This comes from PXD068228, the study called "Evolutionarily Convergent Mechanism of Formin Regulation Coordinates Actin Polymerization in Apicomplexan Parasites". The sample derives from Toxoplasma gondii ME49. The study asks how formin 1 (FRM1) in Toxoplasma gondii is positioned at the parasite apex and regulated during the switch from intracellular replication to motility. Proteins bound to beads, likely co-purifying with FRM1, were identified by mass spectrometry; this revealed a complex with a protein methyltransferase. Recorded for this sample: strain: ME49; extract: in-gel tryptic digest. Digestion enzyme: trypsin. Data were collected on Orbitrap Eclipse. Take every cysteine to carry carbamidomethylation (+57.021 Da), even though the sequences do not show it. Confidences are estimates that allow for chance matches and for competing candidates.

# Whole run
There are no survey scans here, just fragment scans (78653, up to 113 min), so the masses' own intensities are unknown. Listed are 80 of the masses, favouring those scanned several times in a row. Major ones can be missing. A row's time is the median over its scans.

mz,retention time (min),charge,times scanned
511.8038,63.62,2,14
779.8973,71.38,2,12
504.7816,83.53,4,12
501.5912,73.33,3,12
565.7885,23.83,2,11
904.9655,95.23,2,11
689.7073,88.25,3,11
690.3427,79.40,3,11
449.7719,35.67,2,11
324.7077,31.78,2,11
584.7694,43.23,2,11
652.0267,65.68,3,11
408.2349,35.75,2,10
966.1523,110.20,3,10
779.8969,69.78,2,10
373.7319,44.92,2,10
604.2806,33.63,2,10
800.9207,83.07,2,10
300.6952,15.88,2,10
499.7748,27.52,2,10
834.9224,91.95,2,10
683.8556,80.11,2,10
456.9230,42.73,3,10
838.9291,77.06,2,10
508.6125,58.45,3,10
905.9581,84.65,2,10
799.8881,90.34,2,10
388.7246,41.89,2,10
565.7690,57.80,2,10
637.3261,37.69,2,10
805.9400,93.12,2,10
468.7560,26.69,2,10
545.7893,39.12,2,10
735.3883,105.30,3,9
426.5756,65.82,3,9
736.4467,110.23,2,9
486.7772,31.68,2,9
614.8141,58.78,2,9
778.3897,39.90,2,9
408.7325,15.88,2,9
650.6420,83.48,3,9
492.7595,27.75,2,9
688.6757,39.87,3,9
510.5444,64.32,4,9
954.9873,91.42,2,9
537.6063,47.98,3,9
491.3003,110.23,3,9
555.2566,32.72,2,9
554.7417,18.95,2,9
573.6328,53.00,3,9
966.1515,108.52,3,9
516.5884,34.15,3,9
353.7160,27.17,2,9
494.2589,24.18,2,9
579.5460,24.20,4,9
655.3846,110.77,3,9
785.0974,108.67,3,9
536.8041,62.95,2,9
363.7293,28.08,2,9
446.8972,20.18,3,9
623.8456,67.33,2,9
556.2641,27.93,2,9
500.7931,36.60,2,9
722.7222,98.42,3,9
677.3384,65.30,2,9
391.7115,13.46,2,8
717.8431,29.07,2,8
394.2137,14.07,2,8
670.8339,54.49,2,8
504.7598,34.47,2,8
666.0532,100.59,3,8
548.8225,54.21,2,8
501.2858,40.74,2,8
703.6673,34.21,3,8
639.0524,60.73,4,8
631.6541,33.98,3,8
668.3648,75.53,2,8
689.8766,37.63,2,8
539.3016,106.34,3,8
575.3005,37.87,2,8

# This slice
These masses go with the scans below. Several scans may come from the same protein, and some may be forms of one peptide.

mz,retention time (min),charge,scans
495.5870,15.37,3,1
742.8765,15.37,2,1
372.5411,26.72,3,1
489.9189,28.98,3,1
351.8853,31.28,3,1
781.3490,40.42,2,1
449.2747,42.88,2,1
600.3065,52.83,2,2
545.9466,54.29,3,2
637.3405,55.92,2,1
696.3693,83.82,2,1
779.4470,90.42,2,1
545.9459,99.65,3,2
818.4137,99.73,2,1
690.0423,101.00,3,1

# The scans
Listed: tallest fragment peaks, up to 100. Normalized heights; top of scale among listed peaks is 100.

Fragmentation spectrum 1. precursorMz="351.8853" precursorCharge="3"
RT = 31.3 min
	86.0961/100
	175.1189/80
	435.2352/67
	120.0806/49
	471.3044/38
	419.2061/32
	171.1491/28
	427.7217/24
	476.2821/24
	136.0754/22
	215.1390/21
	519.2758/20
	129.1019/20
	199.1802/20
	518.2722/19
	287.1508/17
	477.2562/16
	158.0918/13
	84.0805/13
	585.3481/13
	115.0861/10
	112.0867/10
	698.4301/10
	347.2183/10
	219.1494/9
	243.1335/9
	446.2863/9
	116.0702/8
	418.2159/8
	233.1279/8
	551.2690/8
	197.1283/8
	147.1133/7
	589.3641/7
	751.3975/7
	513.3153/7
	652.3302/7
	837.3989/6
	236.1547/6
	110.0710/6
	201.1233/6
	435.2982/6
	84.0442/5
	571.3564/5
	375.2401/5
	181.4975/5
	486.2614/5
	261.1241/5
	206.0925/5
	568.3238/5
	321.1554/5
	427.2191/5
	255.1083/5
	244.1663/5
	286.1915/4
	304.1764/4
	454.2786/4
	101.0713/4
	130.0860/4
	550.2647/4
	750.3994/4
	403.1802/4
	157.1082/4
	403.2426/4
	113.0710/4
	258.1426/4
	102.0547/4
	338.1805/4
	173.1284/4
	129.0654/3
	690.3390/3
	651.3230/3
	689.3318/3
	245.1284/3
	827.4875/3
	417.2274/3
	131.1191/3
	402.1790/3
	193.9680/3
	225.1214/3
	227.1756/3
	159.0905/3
Best candidate: LLELNPAKR, 99%
Fragment matches:
imm E-H2O 84.0442
imm K-NH3 84.0805
imm L/I 86.0961
imm E 102.0547
imm R-NH3 112.0867
y1-H2O+ 157.1082
y1-NH3+ 158.0918
y1+ 175.1189
a2+ 199.1802
b2+ 227.1756
y4++ 236.1547
y2-NH3+ 286.1915
y4-NH3+ 454.2786
y4+ 471.3044
y5-NH3+ 568.3238
y5+ 585.3481
y6+ 698.4301

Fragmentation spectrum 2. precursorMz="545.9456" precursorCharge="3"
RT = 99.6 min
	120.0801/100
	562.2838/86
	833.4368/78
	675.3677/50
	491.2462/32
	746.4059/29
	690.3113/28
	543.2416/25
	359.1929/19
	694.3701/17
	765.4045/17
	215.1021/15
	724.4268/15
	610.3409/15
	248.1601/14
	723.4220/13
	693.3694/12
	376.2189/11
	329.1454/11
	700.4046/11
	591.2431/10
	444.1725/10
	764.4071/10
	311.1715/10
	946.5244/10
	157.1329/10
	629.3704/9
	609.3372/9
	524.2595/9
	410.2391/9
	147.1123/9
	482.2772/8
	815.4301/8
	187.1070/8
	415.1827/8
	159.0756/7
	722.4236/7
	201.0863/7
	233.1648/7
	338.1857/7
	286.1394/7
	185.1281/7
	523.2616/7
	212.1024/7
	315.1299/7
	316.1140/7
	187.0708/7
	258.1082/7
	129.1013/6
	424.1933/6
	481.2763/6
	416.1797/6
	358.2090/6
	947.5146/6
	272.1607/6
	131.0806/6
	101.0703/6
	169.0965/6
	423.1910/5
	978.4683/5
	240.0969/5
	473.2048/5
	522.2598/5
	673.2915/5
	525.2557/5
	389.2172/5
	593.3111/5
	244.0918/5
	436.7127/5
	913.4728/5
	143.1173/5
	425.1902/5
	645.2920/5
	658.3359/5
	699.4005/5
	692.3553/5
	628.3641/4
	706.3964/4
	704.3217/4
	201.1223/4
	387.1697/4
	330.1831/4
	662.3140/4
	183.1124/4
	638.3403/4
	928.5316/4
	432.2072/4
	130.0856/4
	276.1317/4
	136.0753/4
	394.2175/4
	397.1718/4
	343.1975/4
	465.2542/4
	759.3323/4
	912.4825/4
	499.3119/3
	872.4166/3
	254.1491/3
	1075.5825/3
Best candidate: VDAEQFLSALADQTK, 99%
Fragment matches:
imm Q 101.0703
imm F 120.0801
y1-H2O+ 129.1013
y1-NH3+ 130.0856
int SA-CO 131.0806
y1+ 147.1123
int AL-CO 157.1329
int SA 159.0756
int LS-H2O 183.1124
int AL 185.1281
int DA 187.0708
a2+ 187.1070
int AE 201.0863
int LS 201.1223
b2+ 215.1021
int EQ-H2O 240.0969
int DQ 244.0918
y2+ 248.1601
int LSA-H2O 254.1491
int EQ 258.1082
int LSA 272.1607
b3+ 286.1394
int ADQ 315.1299
int DAE 316.1140
int AEQ 329.1454
y6++ 338.1857
int SALA 343.1975
y3-H2O+ 358.2090
y3-NH3+ 359.1929
y3+ 376.2189
int QFL 389.2172
b4-H2O+ 397.1718
b4+ 415.1827
int ADQT 416.1797
int DAEQ 444.1725
y9-NH3++ 465.2542
y4+ 491.2462
b5+ 543.2416
y5+ 562.2838
y6-NH3+ 658.3359
a6+ 662.3140
y6+ 675.3677
b6+ 690.3113
y7+ 746.4059
y8-H2O+ 815.4301
y8+ 833.4368
b8-H2O+ 872.4166
y9+ 946.5244
y10-H2O+ 1075.5825
Another precursor seems to contribute: NPVVAQLFAGIVM[Oxidation]EK [z=3] - b2+ 212.1024, b3+ 311.1715, b4+ 410.2391, y3+ 423.1910, b5+ 481.2763, y4+ 522.2598, b6+ 609.3372, b7+ 722.4236

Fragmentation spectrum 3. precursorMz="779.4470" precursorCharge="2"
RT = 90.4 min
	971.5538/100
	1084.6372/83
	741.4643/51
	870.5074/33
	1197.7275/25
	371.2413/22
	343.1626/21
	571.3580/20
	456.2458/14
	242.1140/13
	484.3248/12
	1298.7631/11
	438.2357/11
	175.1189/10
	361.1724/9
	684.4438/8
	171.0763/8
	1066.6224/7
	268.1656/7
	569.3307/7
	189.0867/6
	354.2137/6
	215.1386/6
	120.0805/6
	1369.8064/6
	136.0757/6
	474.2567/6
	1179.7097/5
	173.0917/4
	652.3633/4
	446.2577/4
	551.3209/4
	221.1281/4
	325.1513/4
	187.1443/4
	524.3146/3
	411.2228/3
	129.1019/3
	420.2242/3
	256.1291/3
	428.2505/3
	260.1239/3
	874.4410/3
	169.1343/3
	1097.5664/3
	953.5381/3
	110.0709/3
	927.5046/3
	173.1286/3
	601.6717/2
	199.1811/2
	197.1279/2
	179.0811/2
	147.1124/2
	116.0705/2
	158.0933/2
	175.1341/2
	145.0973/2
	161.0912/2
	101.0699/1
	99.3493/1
Best candidate: STATLLTEGLSLPVR, 99%
Fragment matches:
int TA-CO 145.0973
y1-NH3+ 158.0933
a2+ 161.0912
int PV-CO 169.1343
b2-H2O+ 171.0763
int TA 173.0917
y1+ 175.1189
int TL-CO 187.1443
b2+ 189.0867
int PV 197.1279
int TL 215.1386
b3-H2O+ 242.1140
b3+ 260.1239
b4-H2O+ 343.1626
y3-NH3+ 354.2137
b4+ 361.1724
y3+ 371.2413
b5-H2O+ 456.2458
b5+ 474.2567
y4+ 484.3248
b6-H2O+ 569.3307
y5+ 571.3580
y6+ 684.4438
y7+ 741.4643
y8+ 870.5074
y9-H2O+ 953.5381
y9+ 971.5538
y10-H2O+ 1066.6224
y10+ 1084.6372
y11-H2O+ 1179.7097
y11+ 1197.7275
y12+ 1298.7631
y13+ 1369.8064

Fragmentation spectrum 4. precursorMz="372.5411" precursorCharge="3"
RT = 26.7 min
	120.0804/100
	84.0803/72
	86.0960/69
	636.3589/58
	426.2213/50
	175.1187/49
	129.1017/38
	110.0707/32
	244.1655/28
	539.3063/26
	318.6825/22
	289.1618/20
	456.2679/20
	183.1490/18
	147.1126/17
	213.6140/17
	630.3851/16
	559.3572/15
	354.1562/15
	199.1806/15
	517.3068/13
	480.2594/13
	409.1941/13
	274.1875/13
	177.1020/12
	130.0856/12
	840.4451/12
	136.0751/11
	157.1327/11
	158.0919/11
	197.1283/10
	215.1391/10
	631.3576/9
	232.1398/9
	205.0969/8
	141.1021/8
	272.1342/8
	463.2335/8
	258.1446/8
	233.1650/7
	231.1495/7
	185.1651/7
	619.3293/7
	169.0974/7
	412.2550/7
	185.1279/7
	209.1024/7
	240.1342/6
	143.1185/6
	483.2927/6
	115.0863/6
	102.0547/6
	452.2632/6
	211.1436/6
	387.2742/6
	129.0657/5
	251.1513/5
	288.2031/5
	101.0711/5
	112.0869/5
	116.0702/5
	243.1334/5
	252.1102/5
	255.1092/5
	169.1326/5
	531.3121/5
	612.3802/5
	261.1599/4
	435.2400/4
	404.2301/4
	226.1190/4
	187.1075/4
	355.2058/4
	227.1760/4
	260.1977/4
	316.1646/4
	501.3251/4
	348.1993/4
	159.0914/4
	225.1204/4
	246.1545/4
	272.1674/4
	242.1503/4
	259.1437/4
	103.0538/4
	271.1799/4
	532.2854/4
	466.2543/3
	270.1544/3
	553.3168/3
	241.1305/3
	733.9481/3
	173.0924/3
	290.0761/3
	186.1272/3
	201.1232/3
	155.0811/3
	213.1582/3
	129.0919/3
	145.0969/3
Best candidate: KFGFPLHNR, 99%
Fragment matches:
imm K-NH3 84.0803
imm L/I 86.0960
imm H 110.0707
imm R-NH3 112.0869
imm F 120.0804
y1-NH3+ 158.0919
y1+ 175.1187
int FG-CO 177.1020
int PL-CO 183.1490
int FG 205.0969
int PL 211.1436
y3++ 213.6140
int LH 251.1513
int HN 252.1102
b2-NH3+ 259.1437
y4++ 270.1544
y2-NH3+ 272.1342
y2+ 289.1618
b3-NH3+ 316.1646
y5++ 318.6825
y3-NH3+ 409.1941
y3+ 426.2213
a4+ 452.2632
b4-NH3+ 463.2335
b4+ 480.2594
y4+ 539.3063
y5-NH3+ 619.3293
y5+ 636.3589
y7+ 840.4451

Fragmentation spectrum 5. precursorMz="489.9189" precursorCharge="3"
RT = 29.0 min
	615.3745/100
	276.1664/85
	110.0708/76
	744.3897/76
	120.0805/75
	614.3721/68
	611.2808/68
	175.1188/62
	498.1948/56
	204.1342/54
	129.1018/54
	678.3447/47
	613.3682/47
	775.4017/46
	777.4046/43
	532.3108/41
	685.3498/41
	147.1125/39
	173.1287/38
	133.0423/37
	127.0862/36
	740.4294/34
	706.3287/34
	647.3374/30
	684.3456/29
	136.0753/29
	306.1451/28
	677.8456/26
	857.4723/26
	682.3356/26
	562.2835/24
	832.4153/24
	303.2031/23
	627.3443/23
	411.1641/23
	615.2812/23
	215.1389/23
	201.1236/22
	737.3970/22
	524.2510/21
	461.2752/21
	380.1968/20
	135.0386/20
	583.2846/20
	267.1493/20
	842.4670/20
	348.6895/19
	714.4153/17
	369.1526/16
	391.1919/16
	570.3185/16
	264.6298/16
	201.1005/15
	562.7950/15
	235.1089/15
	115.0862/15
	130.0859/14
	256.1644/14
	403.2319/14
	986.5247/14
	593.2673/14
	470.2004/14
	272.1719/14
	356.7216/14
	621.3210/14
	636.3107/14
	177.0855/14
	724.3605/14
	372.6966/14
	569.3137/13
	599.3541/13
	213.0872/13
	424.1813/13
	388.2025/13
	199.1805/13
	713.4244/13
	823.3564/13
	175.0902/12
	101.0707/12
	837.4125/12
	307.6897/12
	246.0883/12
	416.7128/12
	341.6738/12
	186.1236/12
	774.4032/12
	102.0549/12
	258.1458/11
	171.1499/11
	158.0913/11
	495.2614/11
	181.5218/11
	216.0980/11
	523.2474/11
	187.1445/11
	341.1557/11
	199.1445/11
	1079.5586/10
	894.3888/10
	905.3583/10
Best candidate: LSGSHELPDAGTVGK, 99%
Fragment matches:
imm E 102.0549
imm H 110.0708
y1-H2O+ 129.1018
y1-NH3+ 130.0859
y1+ 147.1125
a2+ 173.1287
y2-H2O+ 186.1236
b2+ 201.1236
y2+ 204.1342
b3+ 258.1458
y3+ 303.2031
b6++ 306.1451
int SGSH 369.1526
y8++ 372.6966
int HEL 380.1968
int GSHE 411.1641
y5+ 461.2752
y6+ 532.3108
y11++ 562.2835
b12++ 583.2846
b6-H2O+ 593.2673
b6+ 611.2808
y7+ 647.3374
y14++ 677.8456
b7+ 724.3605
y8+ 744.3897
y9+ 857.4723
y10+ 986.5247

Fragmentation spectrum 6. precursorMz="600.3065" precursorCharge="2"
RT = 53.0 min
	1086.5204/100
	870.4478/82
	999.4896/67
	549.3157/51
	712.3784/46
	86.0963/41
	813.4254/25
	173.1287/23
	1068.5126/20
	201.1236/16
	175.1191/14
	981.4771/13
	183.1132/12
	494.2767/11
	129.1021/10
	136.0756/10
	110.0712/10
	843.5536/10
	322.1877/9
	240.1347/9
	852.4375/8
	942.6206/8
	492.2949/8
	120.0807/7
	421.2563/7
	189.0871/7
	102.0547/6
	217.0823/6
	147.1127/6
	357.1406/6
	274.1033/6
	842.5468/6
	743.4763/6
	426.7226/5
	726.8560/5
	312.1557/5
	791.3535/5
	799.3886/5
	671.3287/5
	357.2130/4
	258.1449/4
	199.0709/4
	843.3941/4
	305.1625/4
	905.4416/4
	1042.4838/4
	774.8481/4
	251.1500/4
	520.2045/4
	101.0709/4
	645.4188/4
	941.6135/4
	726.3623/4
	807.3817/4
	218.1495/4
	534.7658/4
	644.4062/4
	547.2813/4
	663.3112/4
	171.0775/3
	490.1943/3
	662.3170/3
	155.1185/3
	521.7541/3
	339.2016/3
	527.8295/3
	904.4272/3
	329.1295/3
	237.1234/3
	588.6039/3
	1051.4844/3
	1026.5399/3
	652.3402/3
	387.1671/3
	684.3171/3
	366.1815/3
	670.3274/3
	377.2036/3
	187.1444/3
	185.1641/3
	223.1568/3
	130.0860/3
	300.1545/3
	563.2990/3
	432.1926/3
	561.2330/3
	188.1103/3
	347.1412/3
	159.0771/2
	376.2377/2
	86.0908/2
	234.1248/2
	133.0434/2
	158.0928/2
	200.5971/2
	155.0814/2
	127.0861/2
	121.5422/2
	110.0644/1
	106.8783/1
Best candidate: ISEGTYGAVFR, 99%
Fragment matches:
imm L/I 86.0963
imm E 102.0547
imm F 120.0807
imm Y 136.0756
y1-NH3+ 158.0928
int GT 159.0771
a2+ 173.1287
y1+ 175.1191
b2-H2O+ 183.1132
int SE-CO 189.0871
int SE-H2O 199.0709
b2+ 201.1236
int SE 217.0823
int SEG 274.1033
y2-NH3+ 305.1625
b3-H2O+ 312.1557
y2+ 322.1877
y3+ 421.2563
y8-H2O++ 426.7226
y4+ 492.2949
y5+ 549.3157
y6+ 712.3784
y7+ 813.4254
y8-H2O+ 852.4375
y8+ 870.4478
y9-H2O+ 981.4771
y9+ 999.4896
y10-H2O+ 1068.5126
y10+ 1086.5204
Another precursor seems to contribute: EKVVVALTAIR [z=2] - b2+ 258.1449, b3+ 357.2130, y6+ 644.4062, y7+ 743.4763, y8+ 842.5468, y9+ 941.6135

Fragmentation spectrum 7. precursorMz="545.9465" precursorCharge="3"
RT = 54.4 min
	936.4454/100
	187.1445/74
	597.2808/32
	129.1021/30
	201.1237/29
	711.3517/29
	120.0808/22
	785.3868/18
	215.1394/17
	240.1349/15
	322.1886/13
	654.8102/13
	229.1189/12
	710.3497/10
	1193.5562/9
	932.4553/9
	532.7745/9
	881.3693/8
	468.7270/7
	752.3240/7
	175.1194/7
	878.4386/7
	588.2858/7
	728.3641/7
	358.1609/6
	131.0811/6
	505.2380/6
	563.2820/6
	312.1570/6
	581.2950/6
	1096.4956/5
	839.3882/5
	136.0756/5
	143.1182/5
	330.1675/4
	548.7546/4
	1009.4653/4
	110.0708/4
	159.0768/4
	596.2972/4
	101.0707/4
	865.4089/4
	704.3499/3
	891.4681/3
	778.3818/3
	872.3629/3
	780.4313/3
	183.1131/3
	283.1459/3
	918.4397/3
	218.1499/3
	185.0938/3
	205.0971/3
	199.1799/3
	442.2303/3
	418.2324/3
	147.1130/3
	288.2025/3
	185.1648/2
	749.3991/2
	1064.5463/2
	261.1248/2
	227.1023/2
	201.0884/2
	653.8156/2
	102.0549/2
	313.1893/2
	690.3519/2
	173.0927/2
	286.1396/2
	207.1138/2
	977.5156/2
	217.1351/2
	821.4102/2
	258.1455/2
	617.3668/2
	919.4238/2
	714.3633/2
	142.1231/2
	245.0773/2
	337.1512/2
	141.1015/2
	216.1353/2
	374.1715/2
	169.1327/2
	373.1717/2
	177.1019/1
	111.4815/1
Best candidate: TLLDEKPEFSTAER, 99%
Fragment matches:
imm E 102.0549
imm F 120.0808
int TA 173.0927
y1+ 175.1194
a2+ 187.1445
int AE 201.0884
b2+ 215.1394
int PE 227.1023
int EK-H2O 240.1349
int DE 245.0773
int EK 258.1455
int LDE 358.1609
int DEK 373.1717
int PEF 374.1715
y8++ 468.7270
y9++ 532.7745
y5+ 563.2820
y10-H2O++ 588.2858
y11++ 654.8102
y6+ 710.3497
y12++ 711.3517
y7+ 839.3882
y8-H2O+ 918.4397
y8-NH3+ 919.4238
y8+ 936.4454
y9+ 1064.5463
Another precursor seems to contribute: DITLPSKEGEEDFR [z=3] - b2+ 229.1189, y2+ 322.1886, b3+ 330.1675, y6+ 752.3240, y7+ 881.3693, y8+ 1009.4653, y9+ 1096.4956, y10+ 1193.5562

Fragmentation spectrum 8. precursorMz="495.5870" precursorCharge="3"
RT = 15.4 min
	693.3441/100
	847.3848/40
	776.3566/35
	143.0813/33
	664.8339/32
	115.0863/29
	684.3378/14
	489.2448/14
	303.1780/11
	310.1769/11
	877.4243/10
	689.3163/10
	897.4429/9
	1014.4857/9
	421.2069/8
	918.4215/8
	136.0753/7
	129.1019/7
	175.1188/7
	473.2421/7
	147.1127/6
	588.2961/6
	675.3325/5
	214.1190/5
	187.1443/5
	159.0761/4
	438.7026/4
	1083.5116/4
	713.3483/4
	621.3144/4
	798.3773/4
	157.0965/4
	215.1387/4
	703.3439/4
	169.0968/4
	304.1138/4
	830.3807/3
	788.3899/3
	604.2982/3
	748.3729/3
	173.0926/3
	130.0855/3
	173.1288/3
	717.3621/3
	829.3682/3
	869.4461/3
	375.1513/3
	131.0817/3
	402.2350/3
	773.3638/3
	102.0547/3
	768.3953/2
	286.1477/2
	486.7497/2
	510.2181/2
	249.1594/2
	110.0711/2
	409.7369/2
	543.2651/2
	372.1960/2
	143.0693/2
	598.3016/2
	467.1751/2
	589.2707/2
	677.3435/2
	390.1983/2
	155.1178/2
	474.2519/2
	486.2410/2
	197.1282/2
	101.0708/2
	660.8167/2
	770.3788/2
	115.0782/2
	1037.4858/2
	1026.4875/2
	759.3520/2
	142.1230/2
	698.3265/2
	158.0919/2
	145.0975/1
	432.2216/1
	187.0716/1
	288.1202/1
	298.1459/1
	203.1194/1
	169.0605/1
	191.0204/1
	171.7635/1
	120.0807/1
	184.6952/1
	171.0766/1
Best candidate: VGSARPEAEVGEQR, 99%
Fragment matches:
imm Q 101.0708
imm E 102.0547
a2+ 129.1019
b2+ 157.0965
y1-NH3+ 158.0919
y1+ 175.1188
y2-NH3+ 286.1477
y2+ 303.1780
int GSAR 372.1960
y3+ 432.2216
y4+ 489.2448
y11++ 621.3144
y12++ 664.8339
y13-H2O++ 684.3378
y13++ 693.3441
y6+ 717.3621
b8+ 768.3953
y7-H2O+ 770.3788
y7+ 788.3899
a9+ 869.4461
b9+ 897.4429
y9+ 1014.4857

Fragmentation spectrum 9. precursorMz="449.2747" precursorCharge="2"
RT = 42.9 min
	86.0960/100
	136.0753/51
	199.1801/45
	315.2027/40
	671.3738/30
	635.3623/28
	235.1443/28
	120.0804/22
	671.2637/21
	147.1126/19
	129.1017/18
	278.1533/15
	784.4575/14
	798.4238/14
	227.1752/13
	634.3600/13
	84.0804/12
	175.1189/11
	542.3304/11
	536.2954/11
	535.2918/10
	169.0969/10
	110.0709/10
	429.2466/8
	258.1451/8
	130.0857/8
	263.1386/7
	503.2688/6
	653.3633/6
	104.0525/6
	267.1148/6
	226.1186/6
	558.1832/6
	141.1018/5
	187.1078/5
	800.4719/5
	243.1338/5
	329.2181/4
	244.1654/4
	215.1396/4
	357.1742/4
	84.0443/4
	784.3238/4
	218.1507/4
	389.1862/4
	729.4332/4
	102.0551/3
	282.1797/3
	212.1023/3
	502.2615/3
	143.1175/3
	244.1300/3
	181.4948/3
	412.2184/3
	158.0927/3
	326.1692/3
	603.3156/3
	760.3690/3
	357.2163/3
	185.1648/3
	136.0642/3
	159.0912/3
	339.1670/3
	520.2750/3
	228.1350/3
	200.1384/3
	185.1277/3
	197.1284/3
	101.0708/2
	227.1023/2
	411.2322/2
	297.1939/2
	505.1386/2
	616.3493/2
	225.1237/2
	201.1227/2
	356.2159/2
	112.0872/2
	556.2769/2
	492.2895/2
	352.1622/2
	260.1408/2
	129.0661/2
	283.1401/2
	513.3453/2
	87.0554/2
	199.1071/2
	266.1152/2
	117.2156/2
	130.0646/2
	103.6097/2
Compared with scan 1, the neutral mass is about 156.10 Da lighter. Shared peaks include scan 1's b2+. Moved by the same mass: scan 1's y4+ to 315.2027 (y3+ here), y5+ to 429.2466 (y4+ here), y6+ to 542.3304 (y5+ here).
Best candidate: LLELNPAK, 99%
Fragment matches:
imm E-H2O 84.0443
imm K-NH3 84.0804
imm L/I 86.0960
imm N 87.0554
imm E 102.0551
y1-H2O+ 129.1017
y1-NH3+ 130.0857
y1+ 147.1126
a2+ 199.1801
y2-H2O+ 200.1384
y2-NH3+ 201.1227
y2+ 218.1507
b2+ 227.1752
int NPA 283.1401
y3-H2O+ 297.1939
y3+ 315.2027
int ELN-H2O 339.1670
b3+ 356.2159
int ELN 357.1742
y4-H2O+ 411.2322
y4-NH3+ 412.2184
y4+ 429.2466
y5+ 542.3304
y6-H2O+ 653.3633
y6+ 671.3738
y7+ 784.4575

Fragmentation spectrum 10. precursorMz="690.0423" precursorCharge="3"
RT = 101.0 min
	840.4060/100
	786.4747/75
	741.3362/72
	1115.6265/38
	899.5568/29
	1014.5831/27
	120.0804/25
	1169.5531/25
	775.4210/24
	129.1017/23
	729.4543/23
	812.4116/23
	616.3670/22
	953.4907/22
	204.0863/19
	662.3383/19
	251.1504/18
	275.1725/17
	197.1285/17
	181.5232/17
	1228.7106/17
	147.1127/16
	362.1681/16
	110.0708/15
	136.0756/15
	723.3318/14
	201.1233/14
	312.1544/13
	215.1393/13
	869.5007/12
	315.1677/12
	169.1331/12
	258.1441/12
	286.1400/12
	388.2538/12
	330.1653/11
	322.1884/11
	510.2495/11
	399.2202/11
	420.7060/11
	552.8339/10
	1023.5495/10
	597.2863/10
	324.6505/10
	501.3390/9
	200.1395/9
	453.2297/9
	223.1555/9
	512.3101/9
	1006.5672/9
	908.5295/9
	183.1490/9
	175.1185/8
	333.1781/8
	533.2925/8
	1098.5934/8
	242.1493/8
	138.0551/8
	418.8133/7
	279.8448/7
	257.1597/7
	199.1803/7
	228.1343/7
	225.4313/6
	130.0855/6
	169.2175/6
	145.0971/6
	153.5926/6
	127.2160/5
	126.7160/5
Best candidate: HLAMGSSGVLTDLGLDLLQK, 99%
Fragment matches:
imm H 110.0708
y1-H2O+ 129.1017
y1-NH3+ 130.0855
y1+ 147.1127
int LT-H2O 197.1285
int LT 215.1393
a2+ 223.1555
int LQ 242.1493
b2+ 251.1504
y2-H2O+ 257.1597
y2-NH3+ 258.1441
y2+ 275.1725
int DLG 286.1400
int LTD-H2O 312.1544
b3+ 322.1884
int LTD 330.1653
b8-H2O++ 362.1681
y3+ 388.2538
b9++ 420.7060
b4+ 453.2297
y4+ 501.3390
b5+ 510.2495
b6+ 597.2863
y5+ 616.3670
b8-H2O+ 723.3318
y6+ 729.4543
b8+ 741.3362
y7+ 786.4747
a9+ 812.4116
b9+ 840.4060
y8+ 899.5568
b10+ 953.4907
y9+ 1014.5831
y10-NH3+ 1098.5934
y10+ 1115.6265
b12+ 1169.5531
y11+ 1228.7106

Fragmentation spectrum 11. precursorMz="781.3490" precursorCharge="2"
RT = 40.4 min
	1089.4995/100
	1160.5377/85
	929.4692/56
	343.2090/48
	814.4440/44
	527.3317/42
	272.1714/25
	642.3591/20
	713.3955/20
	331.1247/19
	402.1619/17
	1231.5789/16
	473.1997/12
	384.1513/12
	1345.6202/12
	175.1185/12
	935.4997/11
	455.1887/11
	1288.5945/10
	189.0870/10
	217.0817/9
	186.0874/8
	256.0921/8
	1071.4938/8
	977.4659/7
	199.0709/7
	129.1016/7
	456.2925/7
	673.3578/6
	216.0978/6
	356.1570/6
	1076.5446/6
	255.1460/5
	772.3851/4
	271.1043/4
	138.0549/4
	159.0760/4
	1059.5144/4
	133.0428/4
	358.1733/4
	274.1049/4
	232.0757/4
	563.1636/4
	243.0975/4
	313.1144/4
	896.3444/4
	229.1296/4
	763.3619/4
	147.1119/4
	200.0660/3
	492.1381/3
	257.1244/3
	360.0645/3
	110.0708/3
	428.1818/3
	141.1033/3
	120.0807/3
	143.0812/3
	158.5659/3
Best candidate: DTGGAACDTADAIAPR, 99%
Fragment matches:
imm C(cam) 133.0428
int AA 143.0812
int TG 159.0760
y1+ 175.1185
int GGA 186.0874
a2+ 189.0870
b2-H2O+ 199.0709
int TGG 216.0978
b2+ 217.0817
int AC 232.0757
y2-NH3+ 255.1460
b3-H2O+ 256.0921
int GGAA 257.1244
y2+ 272.1714
b3+ 274.1049
b4-H2O+ 313.1144
b4+ 331.1247
y3+ 343.2090
b5-H2O+ 384.1513
b5+ 402.1619
b6-H2O+ 455.1887
y4+ 456.2925
b6+ 473.1997
y5+ 527.3317
y6+ 642.3591
y7+ 713.3955
y8+ 814.4440
y9+ 929.4692
y10-H2O+ 1071.4938
y10+ 1089.4995
y11+ 1160.5377
y12+ 1231.5789
y13+ 1288.5945
y14+ 1345.6202

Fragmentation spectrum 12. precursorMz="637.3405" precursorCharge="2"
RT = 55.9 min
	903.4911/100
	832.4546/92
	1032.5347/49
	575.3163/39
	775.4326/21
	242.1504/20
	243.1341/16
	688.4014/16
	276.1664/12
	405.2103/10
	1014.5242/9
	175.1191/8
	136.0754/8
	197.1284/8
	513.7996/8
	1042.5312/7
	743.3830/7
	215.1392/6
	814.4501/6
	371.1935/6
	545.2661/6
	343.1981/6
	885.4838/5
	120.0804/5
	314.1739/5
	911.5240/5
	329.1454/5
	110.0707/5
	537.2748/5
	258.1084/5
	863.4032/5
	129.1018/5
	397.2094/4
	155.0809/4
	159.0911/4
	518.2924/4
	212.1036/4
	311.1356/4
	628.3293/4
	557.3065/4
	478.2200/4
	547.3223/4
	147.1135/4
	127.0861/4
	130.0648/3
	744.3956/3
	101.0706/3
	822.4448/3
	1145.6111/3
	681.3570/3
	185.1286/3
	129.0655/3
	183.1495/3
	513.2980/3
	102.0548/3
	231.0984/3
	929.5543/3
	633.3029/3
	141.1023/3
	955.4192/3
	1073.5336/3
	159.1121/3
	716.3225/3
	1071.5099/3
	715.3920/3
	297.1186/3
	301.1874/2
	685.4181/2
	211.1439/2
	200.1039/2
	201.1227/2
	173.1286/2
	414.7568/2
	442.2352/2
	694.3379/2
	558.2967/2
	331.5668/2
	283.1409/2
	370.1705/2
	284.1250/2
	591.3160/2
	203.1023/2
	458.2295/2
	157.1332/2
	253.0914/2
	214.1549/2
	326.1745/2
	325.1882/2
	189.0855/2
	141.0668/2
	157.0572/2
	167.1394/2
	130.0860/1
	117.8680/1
Best candidate: GALEAGSLGIETR, 99%
Fragment matches:
a2+ 101.0706
imm E 102.0548
b2+ 129.0655
int AL-CO 157.1332
int SL-CO 173.1286
y1+ 175.1191
int AL 185.1286
int SL 201.1227
int ET-CO 203.1023
a3+ 214.1549
int LE-CO 215.1392
int ET 231.0984
b3+ 242.1504
int LE 243.1341
int EAG 258.1084
y2+ 276.1664
int ALE 314.1739
a4+ 343.1981
b4+ 371.1935
y3+ 405.2103
b5+ 442.2352
y4+ 518.2924
y5-H2O+ 557.3065
y5+ 575.3163
b8-H2O+ 681.3570
y6+ 688.4014
y7+ 775.4326
y8-H2O+ 814.4501
y8+ 832.4546
y9-H2O+ 885.4838
y9+ 903.4911
y10-H2O+ 1014.5242
y10+ 1032.5347
y11+ 1145.6111

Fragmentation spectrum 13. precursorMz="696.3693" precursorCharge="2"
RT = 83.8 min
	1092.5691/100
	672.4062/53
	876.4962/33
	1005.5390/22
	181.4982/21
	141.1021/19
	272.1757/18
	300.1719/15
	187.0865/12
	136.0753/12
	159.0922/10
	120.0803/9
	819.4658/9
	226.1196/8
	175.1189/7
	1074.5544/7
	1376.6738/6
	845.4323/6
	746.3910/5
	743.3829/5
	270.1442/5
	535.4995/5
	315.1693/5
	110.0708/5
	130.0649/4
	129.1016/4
Best candidate: LWSEGFPVTSLR, 99%
Fragment matches:
imm F 120.0803
imm W 159.0922
y1+ 175.1189
a2+ 272.1757
b2+ 300.1719
y6+ 672.4062
y7+ 819.4658
y8+ 876.4962
y9+ 1005.5390
y10-H2O+ 1074.5544
y10+ 1092.5691

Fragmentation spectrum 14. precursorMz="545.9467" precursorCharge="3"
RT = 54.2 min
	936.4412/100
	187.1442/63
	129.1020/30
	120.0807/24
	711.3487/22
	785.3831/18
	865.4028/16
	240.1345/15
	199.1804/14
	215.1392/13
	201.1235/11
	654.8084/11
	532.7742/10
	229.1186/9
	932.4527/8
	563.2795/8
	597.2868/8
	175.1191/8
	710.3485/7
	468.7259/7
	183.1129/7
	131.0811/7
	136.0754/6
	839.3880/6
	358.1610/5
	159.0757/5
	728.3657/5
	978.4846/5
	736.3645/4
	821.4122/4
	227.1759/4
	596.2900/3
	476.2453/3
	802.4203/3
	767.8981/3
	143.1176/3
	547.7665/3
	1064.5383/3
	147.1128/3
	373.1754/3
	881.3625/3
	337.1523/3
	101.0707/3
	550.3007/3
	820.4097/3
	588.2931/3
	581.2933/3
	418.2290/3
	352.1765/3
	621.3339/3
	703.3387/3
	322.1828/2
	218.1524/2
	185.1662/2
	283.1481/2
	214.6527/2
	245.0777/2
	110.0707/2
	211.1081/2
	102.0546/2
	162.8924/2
The same precursor as scan 7 and at about the same time. The peaks in common include that scan's y6+, y7+, y8+, y8++, y9+, y9++, y11++ and y12++.
Best candidate: TLLDEKPEFSTAER, 99%
Fragment matches:
imm E 102.0546
imm F 120.0807
y1+ 175.1191
a2+ 187.1442
int LD-CO 201.1235
b2+ 215.1392
int LD 229.1186
int DE 245.0777
int LDE 358.1610
y8++ 468.7259
y4+ 476.2453
y9++ 532.7742
y5+ 563.2795
y10-H2O++ 588.2931
y11++ 654.8084
y6+ 710.3485
y12++ 711.3487
y13++ 767.8981
y7+ 839.3880
y8+ 936.4412
y9+ 1064.5383
Another precursor seems to contribute: LLEDAANFAK [z=2] - y1+ 147.1128, y2+ 218.1524, b2+ 227.1759, y5+ 550.3007, y6+ 621.3339, y7+ 736.3645, y8+ 865.4028, y9+ 978.4846

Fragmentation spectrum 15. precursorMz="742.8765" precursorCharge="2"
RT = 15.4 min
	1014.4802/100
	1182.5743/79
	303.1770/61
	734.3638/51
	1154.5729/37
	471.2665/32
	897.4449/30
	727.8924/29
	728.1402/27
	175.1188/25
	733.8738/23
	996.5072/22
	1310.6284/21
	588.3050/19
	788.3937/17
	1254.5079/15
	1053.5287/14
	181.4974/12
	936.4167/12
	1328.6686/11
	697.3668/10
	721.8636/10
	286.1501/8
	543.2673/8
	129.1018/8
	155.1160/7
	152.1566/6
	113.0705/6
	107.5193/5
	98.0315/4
The same neutral mass as scan 8, at another charge and at about the same time. The peaks in common include that scan's b9+, y1+, y2+, y7+ and y9+.
Best candidate: VGSARPEAEVGEQR, 99%
Fragment matches:
a2+ 129.1018
y1+ 175.1188
y2-NH3+ 286.1501
y2+ 303.1770
b5+ 471.2665
y5+ 588.3050
b7+ 697.3668
prec-H2O++ 733.8738
prec-NH3++ 734.3638
y7+ 788.3937
b9+ 897.4449
b10+ 996.5072
y9+ 1014.4802
b11+ 1053.5287
a12+ 1154.5729
b12+ 1182.5743
b13+ 1310.6284
y12+ 1328.6686

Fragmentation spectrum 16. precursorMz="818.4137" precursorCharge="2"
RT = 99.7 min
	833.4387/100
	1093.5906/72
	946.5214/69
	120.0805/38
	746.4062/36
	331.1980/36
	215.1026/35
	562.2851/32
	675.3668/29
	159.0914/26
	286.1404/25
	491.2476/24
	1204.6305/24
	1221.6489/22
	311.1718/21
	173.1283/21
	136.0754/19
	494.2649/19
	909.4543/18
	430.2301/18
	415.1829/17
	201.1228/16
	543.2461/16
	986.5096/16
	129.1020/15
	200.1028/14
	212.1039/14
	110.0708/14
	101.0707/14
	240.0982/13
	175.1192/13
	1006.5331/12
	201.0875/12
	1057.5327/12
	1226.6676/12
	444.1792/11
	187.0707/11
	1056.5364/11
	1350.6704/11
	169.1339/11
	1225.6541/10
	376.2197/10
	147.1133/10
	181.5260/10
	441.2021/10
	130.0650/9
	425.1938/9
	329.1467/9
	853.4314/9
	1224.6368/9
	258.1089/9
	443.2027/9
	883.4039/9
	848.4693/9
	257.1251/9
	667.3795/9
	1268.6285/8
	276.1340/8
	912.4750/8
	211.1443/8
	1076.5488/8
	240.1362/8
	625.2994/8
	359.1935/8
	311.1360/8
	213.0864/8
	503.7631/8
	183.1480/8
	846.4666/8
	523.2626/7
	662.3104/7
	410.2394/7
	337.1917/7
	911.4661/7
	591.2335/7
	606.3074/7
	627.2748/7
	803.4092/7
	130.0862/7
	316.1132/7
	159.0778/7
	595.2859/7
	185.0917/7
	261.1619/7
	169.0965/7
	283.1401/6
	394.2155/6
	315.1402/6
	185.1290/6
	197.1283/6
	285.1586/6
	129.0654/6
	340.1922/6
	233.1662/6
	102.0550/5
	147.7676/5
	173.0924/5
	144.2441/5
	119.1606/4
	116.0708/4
The same neutral mass as scan 2, in a different charge state and at about the same time. Recurring here: that scan's y1+, y3+, y4+, y5+, y6+, y7+, y8+ and y9+.
Best candidate: VDAEQFLSALADQTK, 99%
Fragment matches:
imm Q 101.0707
imm E 102.0550
imm F 120.0805
y1-H2O+ 129.1020
y1-NH3+ 130.0862
y1+ 147.1133
int SA 159.0778
int AE-CO 173.0924
int LS-CO 173.1283
int AL 185.1290
int DA 187.0707
int AE 201.0875
int LS 201.1228
b2+ 215.1026
int FL-CO 233.1662
int EQ-H2O 240.0982
int EQ 258.1089
int FL 261.1619
int QF 276.1340
b3+ 286.1404
int AEQ-H2O 311.1360
int DAE 316.1132
int AEQ 329.1467
y3-NH3+ 359.1935
y3+ 376.2197
b4+ 415.1829
y4+ 491.2476
b5+ 543.2461
y5+ 562.2851
y6+ 675.3668
y7+ 746.4062
y8+ 833.4387
y9+ 946.5214
b10-H2O+ 1056.5364
b10-H2O+ 13C 1057.5327
y10+ 1093.5906
y11-NH3+ 1204.6305
y11+ 1221.6489

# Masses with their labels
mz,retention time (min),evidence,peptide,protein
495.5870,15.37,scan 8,VGSARPEAEVGEQR,Cyclin-dependent kinase 2 homolog (A0A125YUD2)
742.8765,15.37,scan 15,VGSARPEAEVGEQR,Cyclin-dependent kinase 2 homolog (A0A125YUD2)
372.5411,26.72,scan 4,KFGFPLHNR,Cyclin-dependent kinase 2 homolog (A0A125YUD2)
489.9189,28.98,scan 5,LSGSHELPDAGTVGK,Cyclin-dependent kinase 2 homolog (A0A125YUD2)
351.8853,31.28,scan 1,LLELNPAKR,Cyclin-dependent kinase 2 homolog (A0A125YUD2)
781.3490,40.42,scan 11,DTGGAACDTADAIAPR,Cyclin-dependent kinase 2 homolog (A0A125YUD2)
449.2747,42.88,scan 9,LLELNPAK,Cyclin-dependent kinase 2 homolog (A0A125YUD2)
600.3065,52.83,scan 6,ISEGTYGAVFR,Cyclin-dependent kinase 2 homolog (A0A125YUD2)
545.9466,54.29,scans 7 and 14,TLLDEKPEFSTAER,Cyclin-dependent kinase 2 homolog (A0A125YUD2)
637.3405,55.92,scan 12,GALEAGSLGIETR,Cyclin-dependent kinase 2 homolog (A0A125YUD2)
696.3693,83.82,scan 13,LWSEGFPVTSLR,Cyclin-dependent kinase 2 homolog (A0A125YUD2)
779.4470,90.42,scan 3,STATLLTEGLSLPVR,Cyclin-dependent kinase 2 homolog (A0A125YUD2)
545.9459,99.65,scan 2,VDAEQFLSALADQTK,Cyclin-dependent kinase 2 homolog (A0A125YUD2)
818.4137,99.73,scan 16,VDAEQFLSALADQTK,Cyclin-dependent kinase 2 homolog (A0A125YUD2)
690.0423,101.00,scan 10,HLAMGSSGVLTDLGLDLLQK,Cyclin-dependent kinase 2 homolog (A0A125YUD2)

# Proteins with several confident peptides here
- Scans 1, 2, 3, 4, 5, 6, 7, 8, 9, 10, 11, 12, 13, 14, 15 and 16: 13 peptides of Cyclin-dependent kinase 2 homolog (TGME49_304970, A0A125YUD2). These scans cover residues 36-66, 189-203, 905-917, 926-939, 998-1008, 1029-1040, 1081-1094, 1141-1149, 1254-1282 and 1344-1358 of its 1372 residues.